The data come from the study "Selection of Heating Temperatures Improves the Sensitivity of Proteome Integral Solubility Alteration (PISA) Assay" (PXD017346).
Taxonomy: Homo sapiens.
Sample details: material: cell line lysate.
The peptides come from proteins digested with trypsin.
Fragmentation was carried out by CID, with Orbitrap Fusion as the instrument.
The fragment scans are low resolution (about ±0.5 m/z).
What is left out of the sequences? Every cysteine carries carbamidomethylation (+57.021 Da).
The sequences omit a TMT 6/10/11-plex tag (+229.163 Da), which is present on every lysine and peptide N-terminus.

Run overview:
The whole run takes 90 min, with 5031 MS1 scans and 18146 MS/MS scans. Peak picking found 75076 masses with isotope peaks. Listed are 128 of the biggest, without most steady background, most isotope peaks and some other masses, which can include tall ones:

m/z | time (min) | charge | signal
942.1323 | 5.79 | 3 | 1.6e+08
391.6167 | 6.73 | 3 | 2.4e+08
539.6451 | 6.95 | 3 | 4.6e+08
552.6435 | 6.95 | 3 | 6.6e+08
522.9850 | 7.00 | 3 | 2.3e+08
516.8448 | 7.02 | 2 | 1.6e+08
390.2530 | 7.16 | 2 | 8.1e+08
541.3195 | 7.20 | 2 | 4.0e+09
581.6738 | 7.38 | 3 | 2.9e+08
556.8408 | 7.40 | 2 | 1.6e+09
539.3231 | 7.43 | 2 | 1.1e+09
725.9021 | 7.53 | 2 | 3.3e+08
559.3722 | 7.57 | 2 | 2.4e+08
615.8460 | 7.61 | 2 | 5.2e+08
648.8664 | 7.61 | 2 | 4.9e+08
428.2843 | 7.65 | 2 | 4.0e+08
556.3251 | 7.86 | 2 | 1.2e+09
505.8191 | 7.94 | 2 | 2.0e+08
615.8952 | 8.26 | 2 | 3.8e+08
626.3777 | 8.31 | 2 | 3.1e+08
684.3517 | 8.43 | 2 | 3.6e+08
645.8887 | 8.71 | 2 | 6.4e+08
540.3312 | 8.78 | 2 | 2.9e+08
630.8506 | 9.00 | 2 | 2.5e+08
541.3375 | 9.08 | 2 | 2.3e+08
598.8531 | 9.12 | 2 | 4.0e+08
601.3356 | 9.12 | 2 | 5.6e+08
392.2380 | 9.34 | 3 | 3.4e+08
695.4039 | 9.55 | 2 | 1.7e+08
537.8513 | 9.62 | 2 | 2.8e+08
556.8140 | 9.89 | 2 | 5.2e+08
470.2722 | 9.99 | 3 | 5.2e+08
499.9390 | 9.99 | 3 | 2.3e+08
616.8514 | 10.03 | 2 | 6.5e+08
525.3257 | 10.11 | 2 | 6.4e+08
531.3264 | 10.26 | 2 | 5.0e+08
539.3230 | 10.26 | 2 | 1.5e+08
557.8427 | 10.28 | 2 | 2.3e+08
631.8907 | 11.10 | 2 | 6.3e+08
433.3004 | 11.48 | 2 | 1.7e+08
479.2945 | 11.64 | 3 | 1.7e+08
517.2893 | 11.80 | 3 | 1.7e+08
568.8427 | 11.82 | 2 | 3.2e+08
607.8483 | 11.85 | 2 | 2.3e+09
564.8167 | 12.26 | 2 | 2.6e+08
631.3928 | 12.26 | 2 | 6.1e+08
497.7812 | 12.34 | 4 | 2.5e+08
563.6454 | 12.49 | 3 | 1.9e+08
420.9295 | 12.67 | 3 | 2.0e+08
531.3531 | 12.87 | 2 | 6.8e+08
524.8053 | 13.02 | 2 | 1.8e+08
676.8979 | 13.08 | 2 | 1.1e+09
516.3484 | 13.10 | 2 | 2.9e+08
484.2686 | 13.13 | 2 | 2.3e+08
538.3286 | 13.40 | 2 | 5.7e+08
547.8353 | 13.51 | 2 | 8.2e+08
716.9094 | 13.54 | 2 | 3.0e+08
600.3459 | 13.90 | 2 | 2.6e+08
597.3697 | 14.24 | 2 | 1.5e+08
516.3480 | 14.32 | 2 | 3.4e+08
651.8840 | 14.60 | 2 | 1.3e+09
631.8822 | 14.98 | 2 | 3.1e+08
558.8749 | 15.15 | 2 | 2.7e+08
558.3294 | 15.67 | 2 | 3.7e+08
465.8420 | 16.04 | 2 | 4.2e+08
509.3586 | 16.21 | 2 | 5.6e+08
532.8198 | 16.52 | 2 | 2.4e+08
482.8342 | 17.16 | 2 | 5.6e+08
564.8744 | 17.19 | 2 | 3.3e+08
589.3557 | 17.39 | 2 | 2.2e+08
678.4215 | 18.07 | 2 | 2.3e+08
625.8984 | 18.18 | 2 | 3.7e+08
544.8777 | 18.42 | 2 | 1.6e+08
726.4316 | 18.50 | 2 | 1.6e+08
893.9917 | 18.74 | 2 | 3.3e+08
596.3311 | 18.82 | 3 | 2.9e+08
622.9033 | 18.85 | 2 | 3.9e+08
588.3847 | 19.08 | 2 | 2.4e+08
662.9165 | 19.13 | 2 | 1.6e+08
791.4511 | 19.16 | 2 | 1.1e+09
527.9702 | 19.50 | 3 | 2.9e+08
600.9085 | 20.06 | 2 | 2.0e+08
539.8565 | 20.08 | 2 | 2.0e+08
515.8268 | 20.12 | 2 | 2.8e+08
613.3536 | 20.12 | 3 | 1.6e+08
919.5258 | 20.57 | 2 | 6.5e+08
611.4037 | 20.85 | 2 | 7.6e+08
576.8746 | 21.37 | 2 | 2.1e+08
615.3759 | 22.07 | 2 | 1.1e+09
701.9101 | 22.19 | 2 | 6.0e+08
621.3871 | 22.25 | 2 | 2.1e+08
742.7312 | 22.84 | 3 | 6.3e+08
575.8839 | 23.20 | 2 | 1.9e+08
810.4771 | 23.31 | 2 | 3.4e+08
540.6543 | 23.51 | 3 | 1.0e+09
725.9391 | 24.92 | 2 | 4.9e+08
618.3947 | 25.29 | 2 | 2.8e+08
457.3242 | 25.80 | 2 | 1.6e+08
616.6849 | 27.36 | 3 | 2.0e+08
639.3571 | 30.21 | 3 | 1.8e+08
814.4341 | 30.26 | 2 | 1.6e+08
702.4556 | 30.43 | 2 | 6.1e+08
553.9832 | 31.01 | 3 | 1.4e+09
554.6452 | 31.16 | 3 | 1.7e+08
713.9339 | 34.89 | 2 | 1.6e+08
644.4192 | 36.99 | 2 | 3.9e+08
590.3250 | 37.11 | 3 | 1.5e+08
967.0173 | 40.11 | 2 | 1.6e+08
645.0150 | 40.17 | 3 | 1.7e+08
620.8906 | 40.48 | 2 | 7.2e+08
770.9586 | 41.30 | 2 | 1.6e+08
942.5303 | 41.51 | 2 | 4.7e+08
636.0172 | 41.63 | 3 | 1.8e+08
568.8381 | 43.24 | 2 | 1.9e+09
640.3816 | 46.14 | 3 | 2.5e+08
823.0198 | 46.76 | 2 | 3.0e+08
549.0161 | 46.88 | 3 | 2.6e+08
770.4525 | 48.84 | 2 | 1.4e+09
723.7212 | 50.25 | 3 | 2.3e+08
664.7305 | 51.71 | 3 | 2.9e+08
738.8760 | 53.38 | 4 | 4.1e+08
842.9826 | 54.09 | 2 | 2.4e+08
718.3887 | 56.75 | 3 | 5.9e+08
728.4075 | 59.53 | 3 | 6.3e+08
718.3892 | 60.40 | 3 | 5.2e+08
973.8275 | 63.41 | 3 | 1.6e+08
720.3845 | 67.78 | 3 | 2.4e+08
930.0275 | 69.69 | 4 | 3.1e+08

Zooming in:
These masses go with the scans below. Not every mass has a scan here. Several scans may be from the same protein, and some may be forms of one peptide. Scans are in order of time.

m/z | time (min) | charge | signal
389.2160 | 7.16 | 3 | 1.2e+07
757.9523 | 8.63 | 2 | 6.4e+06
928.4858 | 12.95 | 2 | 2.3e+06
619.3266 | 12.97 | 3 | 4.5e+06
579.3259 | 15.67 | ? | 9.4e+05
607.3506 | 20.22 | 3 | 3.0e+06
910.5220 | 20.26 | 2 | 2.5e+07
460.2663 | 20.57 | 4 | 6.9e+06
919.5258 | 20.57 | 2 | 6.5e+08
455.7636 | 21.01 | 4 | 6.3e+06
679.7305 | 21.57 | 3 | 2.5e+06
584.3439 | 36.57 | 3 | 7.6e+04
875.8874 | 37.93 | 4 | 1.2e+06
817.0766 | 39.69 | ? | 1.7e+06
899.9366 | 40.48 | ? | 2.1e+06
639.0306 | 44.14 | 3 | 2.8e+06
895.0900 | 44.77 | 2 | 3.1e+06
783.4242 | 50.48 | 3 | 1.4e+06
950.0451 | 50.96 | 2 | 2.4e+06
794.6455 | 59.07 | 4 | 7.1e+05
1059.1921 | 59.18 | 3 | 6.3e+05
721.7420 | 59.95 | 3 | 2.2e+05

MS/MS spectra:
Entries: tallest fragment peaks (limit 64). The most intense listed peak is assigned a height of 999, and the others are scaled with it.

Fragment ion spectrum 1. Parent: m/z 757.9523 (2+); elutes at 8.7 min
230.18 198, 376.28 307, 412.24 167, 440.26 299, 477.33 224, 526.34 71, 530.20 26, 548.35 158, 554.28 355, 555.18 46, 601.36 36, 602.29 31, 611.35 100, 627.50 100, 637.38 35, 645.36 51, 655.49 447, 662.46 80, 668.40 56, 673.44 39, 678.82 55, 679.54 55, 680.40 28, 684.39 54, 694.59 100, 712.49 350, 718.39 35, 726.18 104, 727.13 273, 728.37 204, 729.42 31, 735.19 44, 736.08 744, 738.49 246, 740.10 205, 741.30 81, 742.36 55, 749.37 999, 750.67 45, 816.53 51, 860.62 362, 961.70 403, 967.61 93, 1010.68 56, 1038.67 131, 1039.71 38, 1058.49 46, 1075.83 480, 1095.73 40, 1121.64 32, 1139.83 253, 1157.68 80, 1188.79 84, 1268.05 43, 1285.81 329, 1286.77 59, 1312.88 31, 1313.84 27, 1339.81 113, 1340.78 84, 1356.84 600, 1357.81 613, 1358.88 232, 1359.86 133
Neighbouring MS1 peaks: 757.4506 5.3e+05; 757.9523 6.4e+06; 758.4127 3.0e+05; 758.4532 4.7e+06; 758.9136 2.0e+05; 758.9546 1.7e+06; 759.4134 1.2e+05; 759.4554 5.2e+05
Call: PLNTTPNATK
Probability: 0.99
Also possible: -
Peaks accounted for:
376.28	y1
477.33	y2
548.35	y3
662.46	y4
860.62	y6
961.70	y7
1075.83	y8
1188.79	y9
440.26	b2
554.28	b3
655.49	b4
967.61	b7
1038.67	b8
1139.83	b9
645.36	y4-NH3
637.38	b4-H2O
738.49	b5-H2O
1121.64	b9-H2O
412.24	a2
526.34	a3
627.50	a4
1010.68	a8
749.37	precursor-H2O 2+
555.18	b3 13C
1039.71	b8 13C

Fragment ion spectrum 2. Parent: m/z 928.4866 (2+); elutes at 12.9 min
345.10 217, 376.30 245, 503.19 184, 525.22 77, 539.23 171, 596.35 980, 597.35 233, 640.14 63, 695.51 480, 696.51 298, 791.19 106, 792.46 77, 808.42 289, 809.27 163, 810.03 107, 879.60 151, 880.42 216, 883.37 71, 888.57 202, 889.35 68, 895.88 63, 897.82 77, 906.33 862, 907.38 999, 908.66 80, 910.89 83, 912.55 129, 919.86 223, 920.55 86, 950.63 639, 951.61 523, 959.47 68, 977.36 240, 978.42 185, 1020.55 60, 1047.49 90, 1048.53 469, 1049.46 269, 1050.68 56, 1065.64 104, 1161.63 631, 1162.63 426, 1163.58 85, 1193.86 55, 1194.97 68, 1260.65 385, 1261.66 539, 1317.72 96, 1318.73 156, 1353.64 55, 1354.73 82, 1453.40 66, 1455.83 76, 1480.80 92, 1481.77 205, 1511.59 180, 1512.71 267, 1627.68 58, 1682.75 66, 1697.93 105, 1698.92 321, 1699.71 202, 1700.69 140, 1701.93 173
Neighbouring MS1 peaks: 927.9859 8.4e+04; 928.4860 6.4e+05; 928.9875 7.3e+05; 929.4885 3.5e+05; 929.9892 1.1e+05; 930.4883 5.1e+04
Call: DGTCQDAAIVGYK
Probability: 0.99
Also possible: -
Peaks accounted for:
376.30	y1
539.23	y2
596.35	y3
695.51	y4
808.42	y5
879.60	y6
950.63	y7
1065.64	y8
1193.86	y9
1353.64	y10
1511.59	y12
345.10	b1
503.19	b3
791.19	b5
906.33	b6
977.36	b7
1048.53	b8
1161.63	b9
1260.65	b10
1317.72	b11
1480.80	b12
888.57	b6-H2O
959.47	b7-H2O
1020.55	a8
597.35	y3 13C
809.27	y5 13C
978.42	b7 13C
1049.46	b8 13C
1162.63	b9 13C

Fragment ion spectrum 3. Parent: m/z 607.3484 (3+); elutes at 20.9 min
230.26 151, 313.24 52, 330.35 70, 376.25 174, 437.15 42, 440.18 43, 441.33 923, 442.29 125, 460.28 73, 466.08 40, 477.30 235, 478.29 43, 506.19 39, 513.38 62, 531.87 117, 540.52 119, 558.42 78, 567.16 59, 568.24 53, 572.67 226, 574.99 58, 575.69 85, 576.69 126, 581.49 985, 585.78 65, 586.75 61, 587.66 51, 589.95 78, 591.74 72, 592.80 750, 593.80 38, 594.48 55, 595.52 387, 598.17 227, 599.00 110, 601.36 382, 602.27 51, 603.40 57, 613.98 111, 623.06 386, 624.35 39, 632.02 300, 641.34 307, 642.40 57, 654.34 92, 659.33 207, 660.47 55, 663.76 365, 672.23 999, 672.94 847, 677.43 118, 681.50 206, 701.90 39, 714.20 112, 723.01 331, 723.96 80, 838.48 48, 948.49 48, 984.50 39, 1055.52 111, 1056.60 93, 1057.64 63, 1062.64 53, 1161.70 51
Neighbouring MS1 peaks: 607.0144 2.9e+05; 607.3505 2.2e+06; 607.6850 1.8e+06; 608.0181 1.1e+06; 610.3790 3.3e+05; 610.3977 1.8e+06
Call: STGGAPTFNVT[Dehydrated]VTK
Probability: 0.85
Also possible: another sequence or form, 0.15
Peaks accounted for:
376.25	y1
477.30	y2
659.33	y4
330.35	y4 2+
701.90	y12 2+
603.40	b5
948.49	b8
1062.64	b9
531.87	b9 2+
1161.70	b10
581.49	b10 2+
623.06	b11 2+
672.23	b12 2+
723.01	b13 2+
460.28	y2-NH3
558.42	y3-H2O
613.98	b11-H2O 2+
601.36	precursor-H2O 3+
478.29	y2 13C
660.47	y4 13C

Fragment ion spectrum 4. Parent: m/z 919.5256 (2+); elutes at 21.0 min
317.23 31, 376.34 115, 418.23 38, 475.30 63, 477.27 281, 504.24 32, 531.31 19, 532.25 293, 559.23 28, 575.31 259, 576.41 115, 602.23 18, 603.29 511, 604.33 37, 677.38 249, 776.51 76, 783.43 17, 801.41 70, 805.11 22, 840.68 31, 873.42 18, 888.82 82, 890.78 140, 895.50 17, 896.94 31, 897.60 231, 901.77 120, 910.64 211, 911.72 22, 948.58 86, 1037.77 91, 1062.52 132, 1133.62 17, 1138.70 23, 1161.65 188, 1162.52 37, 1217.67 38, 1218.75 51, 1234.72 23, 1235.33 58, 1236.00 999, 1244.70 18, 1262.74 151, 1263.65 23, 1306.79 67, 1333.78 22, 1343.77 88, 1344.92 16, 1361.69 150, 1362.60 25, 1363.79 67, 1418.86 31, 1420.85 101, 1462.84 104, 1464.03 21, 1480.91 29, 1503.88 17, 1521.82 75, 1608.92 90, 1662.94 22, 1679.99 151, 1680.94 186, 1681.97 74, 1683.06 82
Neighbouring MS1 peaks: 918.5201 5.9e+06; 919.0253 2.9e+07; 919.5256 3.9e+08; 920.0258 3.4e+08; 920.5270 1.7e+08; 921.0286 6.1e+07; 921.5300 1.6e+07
Compared with scan 3, the neutral mass is about 18.01 Da heavier. The peaks in common include scan 3's b5, b8, b9, b10, y1 and y2. Shifted by that mass: that scan's y4 to 677.38.
Call: STGGAPTFNVTVTK
Probability: 0.99
Also possible: -
Peaks accounted for:
376.34	y1
477.27	y2
677.38	y4
776.51	y5
890.78	y6
1037.77	y7
1138.70	y8
1236.00	y9
1306.79	y10
1363.79	y11
1420.85	y12
1521.82	y13
317.23	b1
418.23	b2
475.30	b3
532.25	b4
603.29	b5
801.41	b7
948.58	b8
1062.52	b9
1161.65	b10
1262.74	b11
1361.69	b12
1462.84	b13
1217.67	y9-H2O
1218.75	y9-NH3
1503.88	y13-H2O
783.43	b7-H2O
1244.70	b11-H2O
1343.77	b12-H2O
504.24	a4
575.31	a5
1234.72	a11
1333.78	a12
910.64	precursor-H2O 2+
604.33	b5 13C
1162.52	b10 13C
1263.65	b11 13C
1362.60	b12 13C
1464.03	b13 13C

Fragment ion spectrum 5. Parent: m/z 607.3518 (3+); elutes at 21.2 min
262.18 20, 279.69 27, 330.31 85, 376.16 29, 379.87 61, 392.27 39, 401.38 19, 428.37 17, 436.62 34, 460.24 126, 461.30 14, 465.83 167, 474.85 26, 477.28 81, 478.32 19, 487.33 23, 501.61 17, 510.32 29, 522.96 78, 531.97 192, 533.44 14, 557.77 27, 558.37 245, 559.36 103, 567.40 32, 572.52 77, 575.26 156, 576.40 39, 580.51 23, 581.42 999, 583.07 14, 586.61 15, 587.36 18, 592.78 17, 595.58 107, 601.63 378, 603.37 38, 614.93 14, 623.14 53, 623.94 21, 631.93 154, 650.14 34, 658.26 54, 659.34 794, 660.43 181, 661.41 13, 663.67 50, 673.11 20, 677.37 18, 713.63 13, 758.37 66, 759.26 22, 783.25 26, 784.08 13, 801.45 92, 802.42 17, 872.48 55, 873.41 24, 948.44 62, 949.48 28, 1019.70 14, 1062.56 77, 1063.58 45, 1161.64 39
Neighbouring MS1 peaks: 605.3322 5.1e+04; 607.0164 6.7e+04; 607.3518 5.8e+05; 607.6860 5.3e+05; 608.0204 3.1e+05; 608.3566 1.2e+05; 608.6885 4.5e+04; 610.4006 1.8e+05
Call: no confident match

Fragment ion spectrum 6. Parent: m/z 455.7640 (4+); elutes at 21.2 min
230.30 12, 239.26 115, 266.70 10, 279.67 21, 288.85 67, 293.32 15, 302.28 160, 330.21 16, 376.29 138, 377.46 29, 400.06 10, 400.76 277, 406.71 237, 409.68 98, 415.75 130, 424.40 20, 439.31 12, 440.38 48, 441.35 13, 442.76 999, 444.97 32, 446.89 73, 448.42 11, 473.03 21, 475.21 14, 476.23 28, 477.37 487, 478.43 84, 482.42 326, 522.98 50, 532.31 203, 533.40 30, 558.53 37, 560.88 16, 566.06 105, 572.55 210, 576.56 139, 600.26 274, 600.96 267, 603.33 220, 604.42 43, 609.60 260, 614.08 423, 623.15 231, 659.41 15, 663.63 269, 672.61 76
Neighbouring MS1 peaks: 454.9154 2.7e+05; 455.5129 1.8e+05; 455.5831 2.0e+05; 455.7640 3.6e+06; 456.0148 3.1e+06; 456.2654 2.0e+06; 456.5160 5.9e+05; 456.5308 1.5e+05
Call: STGGAPTFNVT[Dehydrated]VTK
Probability: 0.45
Also possible: STGGAPT[Dehydrated]FNVTVTK, 0.40; another sequence or form, 0.15
The site of the modification is ambiguous.
Peaks accounted for, assuming the first:
376.29	y1
477.37	y2
239.26	y2 2+
576.56	y3
288.85	y3 2+
609.60	y9 2+
532.31	b4
603.33	b5
623.15	b11 2+
672.61	b12 2+
522.98	b9-H2O 2+
572.55	b10-H2O 2+
614.08	b11-H2O 2+
377.46	y1 13C
478.43	y2 13C
533.40	b4 13C
604.42	b5 13C

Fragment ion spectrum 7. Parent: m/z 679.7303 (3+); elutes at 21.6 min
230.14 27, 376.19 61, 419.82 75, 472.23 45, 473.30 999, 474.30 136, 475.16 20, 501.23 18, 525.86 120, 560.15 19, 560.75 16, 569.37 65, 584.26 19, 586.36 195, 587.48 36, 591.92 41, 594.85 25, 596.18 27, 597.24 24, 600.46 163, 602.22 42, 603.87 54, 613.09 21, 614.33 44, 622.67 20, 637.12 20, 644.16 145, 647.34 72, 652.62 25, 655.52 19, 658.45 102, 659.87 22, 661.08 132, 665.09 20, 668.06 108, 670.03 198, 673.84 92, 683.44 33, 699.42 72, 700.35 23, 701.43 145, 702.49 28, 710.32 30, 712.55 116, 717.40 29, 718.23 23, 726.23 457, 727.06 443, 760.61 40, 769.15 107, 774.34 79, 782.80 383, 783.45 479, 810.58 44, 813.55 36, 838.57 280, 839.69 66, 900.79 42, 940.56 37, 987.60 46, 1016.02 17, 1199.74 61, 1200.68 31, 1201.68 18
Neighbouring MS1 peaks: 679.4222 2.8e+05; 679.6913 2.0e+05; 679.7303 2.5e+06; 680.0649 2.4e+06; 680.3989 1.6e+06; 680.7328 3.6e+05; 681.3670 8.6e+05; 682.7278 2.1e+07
Call: SLATVHPDSSNLIPK
Probability: 0.99
Also possible: -
Peaks accounted for:
376.19	y1
473.30	y2
586.36	y3
699.42	y4
813.55	y5
987.60	y7
1199.74	y9
600.46	y9 2+
769.15	y12 2+
602.22	b4
701.43	b5
838.57	b6
419.82	b6 2+
525.86	b8 2+
670.03	b11 2+
726.23	b12 2+
782.80	b13 2+
659.87	y10-H2O 2+
683.44	b5-H2O
603.87	b10-H2O 2+
661.08	b11-H2O 2+
717.40	b12-H2O 2+
673.84	precursor-H2O 3+
474.30	y2 13C
587.48	y3 13C
700.35	y4 13C
702.49	b5 13C
839.69	b6 13C
1200.68	y9 13C

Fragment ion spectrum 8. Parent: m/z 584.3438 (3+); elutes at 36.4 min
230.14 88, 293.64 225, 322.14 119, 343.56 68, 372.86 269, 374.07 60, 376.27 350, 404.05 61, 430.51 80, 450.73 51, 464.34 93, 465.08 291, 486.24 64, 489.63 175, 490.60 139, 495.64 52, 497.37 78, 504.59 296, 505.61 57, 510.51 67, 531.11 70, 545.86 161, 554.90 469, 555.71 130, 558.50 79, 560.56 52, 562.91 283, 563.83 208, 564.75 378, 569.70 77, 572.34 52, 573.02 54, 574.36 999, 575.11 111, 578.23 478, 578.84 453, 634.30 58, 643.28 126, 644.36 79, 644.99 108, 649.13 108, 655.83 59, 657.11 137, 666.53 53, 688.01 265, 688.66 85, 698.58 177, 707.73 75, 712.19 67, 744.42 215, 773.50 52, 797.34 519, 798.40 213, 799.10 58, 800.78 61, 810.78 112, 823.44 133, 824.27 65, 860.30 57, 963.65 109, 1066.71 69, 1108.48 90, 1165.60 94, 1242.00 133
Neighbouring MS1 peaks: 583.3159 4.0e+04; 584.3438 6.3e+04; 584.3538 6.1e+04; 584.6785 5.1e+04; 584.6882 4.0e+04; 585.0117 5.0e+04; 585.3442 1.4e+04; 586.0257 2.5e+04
Call: IIEAM[Oxidation]GFTGPLK
Probability: 0.99
Also possible: -
Peaks accounted for:
376.27	y1
643.28	y4
322.14	y4 2+
744.42	y5
372.86	y5 2+
860.30	b6
504.59	b7 2+
1108.48	b8
554.90	b8 2+
1165.60	b9
688.66	b11 2+
545.86	b8-H2O 2+
574.36	b9-H2O 2+
293.64	y3 2+ or b3 2+
578.23	precursor-H2O 3+

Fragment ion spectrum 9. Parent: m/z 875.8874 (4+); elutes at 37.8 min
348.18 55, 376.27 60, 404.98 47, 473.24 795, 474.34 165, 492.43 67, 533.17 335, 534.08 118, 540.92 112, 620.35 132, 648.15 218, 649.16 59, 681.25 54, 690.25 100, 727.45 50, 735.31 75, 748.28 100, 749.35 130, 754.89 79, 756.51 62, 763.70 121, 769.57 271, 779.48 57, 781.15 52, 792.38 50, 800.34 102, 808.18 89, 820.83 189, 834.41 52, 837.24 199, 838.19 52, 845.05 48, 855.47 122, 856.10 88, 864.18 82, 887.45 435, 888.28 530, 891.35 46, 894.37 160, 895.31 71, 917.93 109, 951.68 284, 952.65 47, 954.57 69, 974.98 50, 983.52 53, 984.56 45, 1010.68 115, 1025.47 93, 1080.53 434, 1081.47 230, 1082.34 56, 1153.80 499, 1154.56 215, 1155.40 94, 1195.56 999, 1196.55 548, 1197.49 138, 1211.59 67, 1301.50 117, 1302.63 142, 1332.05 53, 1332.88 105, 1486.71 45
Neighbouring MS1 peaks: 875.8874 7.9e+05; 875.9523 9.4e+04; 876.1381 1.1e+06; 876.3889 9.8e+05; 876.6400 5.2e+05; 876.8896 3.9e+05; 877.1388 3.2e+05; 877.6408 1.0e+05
Call: GCQDFGWDPCFQPDGYEQTYAEM[Oxidation]PK
Probability: 0.99
Also possible: -
Peaks accounted for:
376.27	y1
473.24	y2
620.35	y3
749.35	y4
983.52	y6
492.43	y6 2+
887.45	y13 2+
951.68	y14 2+
1025.47	y15 2+
1153.80	y17 2+
1332.88	y20 2+
690.25	b4
837.24	b5
894.37	b6
540.92	b7 2+
1195.56	b8
800.34	b11 2+
864.18	b12 2+
1486.71	y10-H2O
855.47	b12-H2O 2+
1332.05	b20-H2O 2+
1080.53	b7 or b16 2+
474.34	y2 13C
838.19	b5 13C
895.31	b6 13C
1196.55	b8 13C

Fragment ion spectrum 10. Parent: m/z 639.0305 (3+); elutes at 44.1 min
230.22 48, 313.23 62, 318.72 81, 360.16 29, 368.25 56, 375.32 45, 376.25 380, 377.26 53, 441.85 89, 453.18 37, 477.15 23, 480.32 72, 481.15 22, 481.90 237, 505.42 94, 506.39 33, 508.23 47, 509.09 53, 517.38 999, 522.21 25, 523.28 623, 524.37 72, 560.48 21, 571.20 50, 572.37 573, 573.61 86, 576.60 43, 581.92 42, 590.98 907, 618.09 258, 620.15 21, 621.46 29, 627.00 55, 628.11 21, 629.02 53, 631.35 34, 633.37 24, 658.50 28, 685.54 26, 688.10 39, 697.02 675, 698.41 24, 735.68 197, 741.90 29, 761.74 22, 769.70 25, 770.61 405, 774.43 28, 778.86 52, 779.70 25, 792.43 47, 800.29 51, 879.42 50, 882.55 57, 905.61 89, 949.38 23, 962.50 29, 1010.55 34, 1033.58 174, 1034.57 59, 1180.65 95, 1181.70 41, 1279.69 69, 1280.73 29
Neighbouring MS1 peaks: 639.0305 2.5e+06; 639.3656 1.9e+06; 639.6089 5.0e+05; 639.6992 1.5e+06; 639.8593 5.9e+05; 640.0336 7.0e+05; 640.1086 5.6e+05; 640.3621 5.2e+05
Call: YSPSQIGAFVLM[Oxidation]K
Probability: 0.99
Also possible: -
Peaks accounted for:
376.25	y1
523.28	y2
318.72	y3 2+
735.68	y4
368.25	y4 2+
882.55	y5
441.85	y5 2+
1010.55	y7
480.32	b2
792.43	b5
905.61	b6
962.50	b7
481.90	b7 2+
1033.58	b8
517.38	b8 2+
1180.65	b9
590.98	b9 2+
1279.69	b10
697.02	b11 2+
770.61	b12 2+
618.09	y9-NH3 2+
774.43	b5-H2O
631.35	b10-H2O 2+
505.42	y2-H2O or y7 2+
377.26	y1 13C
481.15	b2 13C
524.37	y2 13C
1034.57	b8 13C
1181.70	b9 13C
1280.73	b10 13C

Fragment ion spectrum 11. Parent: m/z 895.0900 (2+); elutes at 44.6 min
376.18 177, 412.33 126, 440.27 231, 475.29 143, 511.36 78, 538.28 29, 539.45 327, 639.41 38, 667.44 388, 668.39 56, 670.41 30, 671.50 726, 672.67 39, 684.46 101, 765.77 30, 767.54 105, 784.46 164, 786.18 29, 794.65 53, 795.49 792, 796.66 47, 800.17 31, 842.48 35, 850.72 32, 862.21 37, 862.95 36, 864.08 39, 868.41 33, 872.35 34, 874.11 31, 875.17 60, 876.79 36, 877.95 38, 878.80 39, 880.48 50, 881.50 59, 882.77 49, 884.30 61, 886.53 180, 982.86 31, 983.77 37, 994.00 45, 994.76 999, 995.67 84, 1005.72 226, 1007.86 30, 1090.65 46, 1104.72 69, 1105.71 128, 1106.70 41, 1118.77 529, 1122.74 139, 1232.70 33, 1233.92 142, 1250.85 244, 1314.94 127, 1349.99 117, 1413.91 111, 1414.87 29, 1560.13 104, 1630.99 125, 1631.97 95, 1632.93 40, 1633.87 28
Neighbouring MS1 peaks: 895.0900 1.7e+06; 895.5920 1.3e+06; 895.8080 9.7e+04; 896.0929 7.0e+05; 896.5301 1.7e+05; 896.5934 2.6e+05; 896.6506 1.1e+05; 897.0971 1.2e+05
Call: PLVQQPILPVVK
Probability: 0.99
Also possible: -
Peaks accounted for:
376.18	y1
475.29	y2
671.50	y4
784.46	y5
994.76	y7
1122.74	y8
1250.85	y9
1349.99	y10
440.27	b2
539.45	b3
667.44	b4
795.49	b5
1005.72	b7
1118.77	b8
1314.94	b10
1413.91	b11
880.48	y6-NH3
1104.72	y8-H2O
1105.71	y8-NH3
1233.92	y9-NH3
412.33	a2
511.36	a3
639.41	a4
1090.65	a8
767.54	a5 or y5-NH3
668.39	b4 13C
672.67	y4 13C
796.66	b5 13C
995.67	y7 13C
1106.70	y8-NH3 13C
1414.87	b11 13C

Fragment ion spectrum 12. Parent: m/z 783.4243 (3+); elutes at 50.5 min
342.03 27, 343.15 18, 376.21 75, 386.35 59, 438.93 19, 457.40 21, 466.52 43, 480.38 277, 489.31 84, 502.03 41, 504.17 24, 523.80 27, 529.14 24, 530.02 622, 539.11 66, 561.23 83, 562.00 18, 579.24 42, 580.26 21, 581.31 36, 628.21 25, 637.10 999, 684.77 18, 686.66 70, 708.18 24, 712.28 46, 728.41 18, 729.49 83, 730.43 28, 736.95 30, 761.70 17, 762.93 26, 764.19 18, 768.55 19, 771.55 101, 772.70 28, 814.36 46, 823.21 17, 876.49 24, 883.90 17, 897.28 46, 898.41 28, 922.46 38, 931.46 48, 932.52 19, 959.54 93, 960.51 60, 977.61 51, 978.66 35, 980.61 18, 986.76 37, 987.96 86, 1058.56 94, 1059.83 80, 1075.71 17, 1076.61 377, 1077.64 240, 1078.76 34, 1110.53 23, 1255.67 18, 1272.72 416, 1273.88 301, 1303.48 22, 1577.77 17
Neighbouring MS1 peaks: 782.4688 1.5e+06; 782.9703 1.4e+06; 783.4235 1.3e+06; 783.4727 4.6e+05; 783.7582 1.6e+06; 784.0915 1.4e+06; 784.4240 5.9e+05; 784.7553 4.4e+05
Call: DALSLFTVPEDCPIGQK
Probability: 0.99
Also possible: -
Peaks accounted for:
376.21	y1
561.23	y3
771.55	y5
386.35	y5 2+
931.46	y6
466.52	y6 2+
523.80	y7 2+
1272.72	y9
637.10	y9 2+
686.66	y10 2+
736.95	y11 2+
729.49	b5
876.49	b6
977.61	b7
489.31	b7 2+
1076.61	b8
1577.77	b12
959.54	b7-H2O
1058.56	b8-H2O
530.02	b8-H2O 2+
730.43	b5 13C
772.70	y5 13C
932.52	y6 13C
960.51	b7-H2O 13C
978.66	b7 13C
1077.64	b8 13C
1273.88	y9 13C

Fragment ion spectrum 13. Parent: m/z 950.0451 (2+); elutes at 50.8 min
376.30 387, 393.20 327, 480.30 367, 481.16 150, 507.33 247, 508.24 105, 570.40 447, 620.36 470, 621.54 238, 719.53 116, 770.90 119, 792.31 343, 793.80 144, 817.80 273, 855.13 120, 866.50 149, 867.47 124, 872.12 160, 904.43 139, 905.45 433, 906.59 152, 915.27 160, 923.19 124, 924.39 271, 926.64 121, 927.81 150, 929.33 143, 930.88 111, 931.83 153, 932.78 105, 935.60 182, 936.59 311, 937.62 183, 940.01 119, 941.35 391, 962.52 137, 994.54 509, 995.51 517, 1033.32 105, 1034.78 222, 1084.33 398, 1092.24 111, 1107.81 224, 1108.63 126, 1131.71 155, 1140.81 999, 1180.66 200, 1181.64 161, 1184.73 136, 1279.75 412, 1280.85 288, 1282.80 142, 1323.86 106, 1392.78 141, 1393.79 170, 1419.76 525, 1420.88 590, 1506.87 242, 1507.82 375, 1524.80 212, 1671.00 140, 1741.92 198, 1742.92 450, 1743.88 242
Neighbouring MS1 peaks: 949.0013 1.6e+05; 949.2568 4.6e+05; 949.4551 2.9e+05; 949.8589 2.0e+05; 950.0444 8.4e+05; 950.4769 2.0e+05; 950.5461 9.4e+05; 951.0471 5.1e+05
Against scan 10, the neutral mass is about 15.99 Da lighter. Shared peaks include that scan's b2, b5, b6, b7, b9, b10 and y1. Moved by the same mass: that scan's y2 to 507.33, y4 to 719.53, y5 to 866.50, y7 to 994.54.
Call: YSPSQIGAFVLMK
Probability: 0.99
Also possible: -
Peaks accounted for:
376.30	y1
507.33	y2
620.36	y3
719.53	y4
866.50	y5
994.54	y7
1419.76	y11
1506.87	y12
393.20	b1
480.30	b2
792.31	b5
905.45	b6
962.52	b7
1180.66	b9
1279.75	b10
1392.78	b11
941.35	precursor-H2O 2+
481.16	b2 13C
508.24	y2 13C
621.54	y3 13C
906.59	b6 13C
1181.64	b9 13C
1280.85	b10 13C

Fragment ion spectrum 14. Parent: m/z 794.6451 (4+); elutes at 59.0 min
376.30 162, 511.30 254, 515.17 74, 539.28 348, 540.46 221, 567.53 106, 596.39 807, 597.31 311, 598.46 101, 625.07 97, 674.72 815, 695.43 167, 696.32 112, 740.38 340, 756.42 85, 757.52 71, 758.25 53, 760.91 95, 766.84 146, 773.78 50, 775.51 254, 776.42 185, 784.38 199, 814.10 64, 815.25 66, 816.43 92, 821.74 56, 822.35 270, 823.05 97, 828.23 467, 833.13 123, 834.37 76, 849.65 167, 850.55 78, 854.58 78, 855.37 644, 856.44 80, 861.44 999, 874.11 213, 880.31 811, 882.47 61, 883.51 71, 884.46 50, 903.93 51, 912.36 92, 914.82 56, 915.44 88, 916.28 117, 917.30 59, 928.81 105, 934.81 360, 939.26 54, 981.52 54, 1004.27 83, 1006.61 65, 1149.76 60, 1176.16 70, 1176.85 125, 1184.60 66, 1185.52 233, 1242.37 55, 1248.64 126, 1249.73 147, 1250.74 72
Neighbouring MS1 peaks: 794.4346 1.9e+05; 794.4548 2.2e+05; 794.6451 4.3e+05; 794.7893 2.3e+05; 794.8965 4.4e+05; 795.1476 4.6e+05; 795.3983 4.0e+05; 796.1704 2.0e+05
Relative to scan 2, this peptide measures about 1319.59 Da heavier. The peaks in common include that scan's y1, y2, y3 and y4.
Call: AGWNAYIDNLMADGTCQDAAIVGYK
Probability: 0.90
Also possible: -
Peaks accounted for:
376.30	y1
539.28	y2
596.39	y3
695.43	y4
756.42	y12 2+
814.10	y13 2+
849.65	y14 2+
915.44	y15 2+
775.51	b12 2+
833.13	b13 2+
861.44	b14 2+
912.36	b15 2+
1184.60	b20 2+
597.31	y3 13C

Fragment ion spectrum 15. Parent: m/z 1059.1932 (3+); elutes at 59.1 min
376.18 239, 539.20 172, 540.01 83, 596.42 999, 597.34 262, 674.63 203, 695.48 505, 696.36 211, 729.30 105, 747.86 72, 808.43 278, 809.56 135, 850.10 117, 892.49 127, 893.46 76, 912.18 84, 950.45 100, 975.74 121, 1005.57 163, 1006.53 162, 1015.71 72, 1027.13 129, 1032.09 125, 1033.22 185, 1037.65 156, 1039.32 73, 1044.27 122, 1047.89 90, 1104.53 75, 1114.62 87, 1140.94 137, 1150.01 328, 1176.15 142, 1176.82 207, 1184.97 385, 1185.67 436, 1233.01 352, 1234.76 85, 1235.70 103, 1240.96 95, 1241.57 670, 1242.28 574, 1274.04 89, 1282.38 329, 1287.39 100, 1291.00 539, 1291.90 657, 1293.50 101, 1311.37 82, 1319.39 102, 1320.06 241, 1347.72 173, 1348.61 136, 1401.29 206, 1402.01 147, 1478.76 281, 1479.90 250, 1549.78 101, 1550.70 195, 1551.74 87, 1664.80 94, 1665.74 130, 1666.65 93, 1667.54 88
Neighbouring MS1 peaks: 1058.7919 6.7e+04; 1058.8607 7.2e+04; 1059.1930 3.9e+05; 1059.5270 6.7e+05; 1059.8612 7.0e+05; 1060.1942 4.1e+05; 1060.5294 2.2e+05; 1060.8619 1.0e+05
Same neutral mass as scan 14, at another charge and at about the same time. The peaks in common include scan 14's b15 2+, b20 2+, y1, y3 and y4.
Call: AGWNAYIDNLMADGTCQDAAIVGYK
Probability: 0.99
Also possible: -
Peaks accounted for:
376.18	y1
596.42	y3
695.48	y4
808.43	y5
729.30	b5
892.49	b6
1005.57	b7
1234.76	b9
1347.72	b10
1478.76	b11
1549.78	b12
1664.80	b13
912.18	b15 2+
1184.97	b20 2+
1240.96	b21 2+
1291.00	b22 2+
1319.39	b23 2+
1104.53	b18-H2O 2+
597.34	y3 13C
696.36	y4 13C
809.56	y5 13C
893.46	b6 13C
1348.61	b10 13C
1479.90	b11 13C

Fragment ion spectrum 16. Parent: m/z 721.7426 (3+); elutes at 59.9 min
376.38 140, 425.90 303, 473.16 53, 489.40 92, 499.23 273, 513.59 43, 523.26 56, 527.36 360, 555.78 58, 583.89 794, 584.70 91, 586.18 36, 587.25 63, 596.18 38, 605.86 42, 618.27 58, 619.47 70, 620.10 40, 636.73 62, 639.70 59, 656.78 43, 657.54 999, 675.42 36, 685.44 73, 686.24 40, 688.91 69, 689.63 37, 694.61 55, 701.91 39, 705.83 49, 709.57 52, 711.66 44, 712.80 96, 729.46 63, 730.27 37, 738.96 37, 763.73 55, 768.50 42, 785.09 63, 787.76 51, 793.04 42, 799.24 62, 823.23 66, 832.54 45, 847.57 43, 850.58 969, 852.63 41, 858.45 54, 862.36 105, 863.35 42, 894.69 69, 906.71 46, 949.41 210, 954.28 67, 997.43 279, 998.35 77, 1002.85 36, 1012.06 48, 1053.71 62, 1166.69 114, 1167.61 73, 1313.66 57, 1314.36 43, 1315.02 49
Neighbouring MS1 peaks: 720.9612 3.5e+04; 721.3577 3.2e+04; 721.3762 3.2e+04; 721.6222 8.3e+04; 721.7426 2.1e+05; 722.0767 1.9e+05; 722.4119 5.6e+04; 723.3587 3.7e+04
Call: LDISAPQVIFPDDFK
Probability: 0.99
Also possible: -
Peaks accounted for:
376.38	y1
523.26	y2
850.58	y5
425.90	y5 2+
997.43	y6
499.23	y6 2+
555.78	y7 2+
729.46	b5
1053.71	b8
527.36	b8 2+
1166.69	b9
583.89	b9 2+
1313.66	b10
657.54	b10 2+
832.54	y5-H2O
730.27	b5 13C
998.35	y6 13C
1167.61	b9 13C

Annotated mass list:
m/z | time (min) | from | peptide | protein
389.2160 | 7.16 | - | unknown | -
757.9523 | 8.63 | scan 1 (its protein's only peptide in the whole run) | PLNTTPNATK | PPP1R10 (rests on one peptide)
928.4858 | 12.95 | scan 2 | DGTCQDAAIVGYK | PFN1
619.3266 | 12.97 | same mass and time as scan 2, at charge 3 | DGTCQDAAIVGYK | PFN1
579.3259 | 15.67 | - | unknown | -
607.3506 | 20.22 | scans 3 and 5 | STGGAPTFNVT[Dehydrated]VTK | PFN1
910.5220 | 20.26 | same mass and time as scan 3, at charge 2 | STGGAPTFNVT[Dehydrated]VTK | PFN1
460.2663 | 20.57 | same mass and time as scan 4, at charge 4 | STGGAPTFNVTVTK | PFN1
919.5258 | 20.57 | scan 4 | STGGAPTFNVTVTK | PFN1
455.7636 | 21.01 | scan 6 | STGGAPTFNVT[Dehydrated]VTK (site uncertain) | PFN1
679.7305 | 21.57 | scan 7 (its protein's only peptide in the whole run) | SLATVHPDSSNLIPK | SFXN4 (rests on one peptide)
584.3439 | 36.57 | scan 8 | IIEAM[Oxidation]GFTGPLK | UQCC1
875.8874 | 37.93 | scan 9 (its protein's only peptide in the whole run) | GCQDFGWDPCFQPDGYEQTYAEM[Oxidation]PK | ITPA (rests on one peptide)
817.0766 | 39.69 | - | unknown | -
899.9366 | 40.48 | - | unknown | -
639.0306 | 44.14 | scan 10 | YSPSQIGAFVLM[Oxidation]K | HSPA9
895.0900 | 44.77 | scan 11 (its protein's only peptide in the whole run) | PLVQQPILPVVK | RBM26 (rests on one peptide)
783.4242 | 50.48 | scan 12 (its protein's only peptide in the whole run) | DALSLFTVPEDCPIGQK | AMPD3 (rests on one peptide)
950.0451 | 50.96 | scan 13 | YSPSQIGAFVLMK | HSPA9
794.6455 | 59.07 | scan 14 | AGWNAYIDNLMADGTCQDAAIVGYK | PFN1
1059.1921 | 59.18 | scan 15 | AGWNAYIDNLMADGTCQDAAIVGYK | PFN1
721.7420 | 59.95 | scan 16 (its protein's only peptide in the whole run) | LDISAPQVIFPDDFK | VPS13D (rests on one peptide)

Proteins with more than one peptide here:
- Scans 2, 3, 4, 6, 14 and 15: 3 peptides of Profilin-1 (PFN1, P07737). These scans cover residues 2-26 and 92-105 of its 140 residues.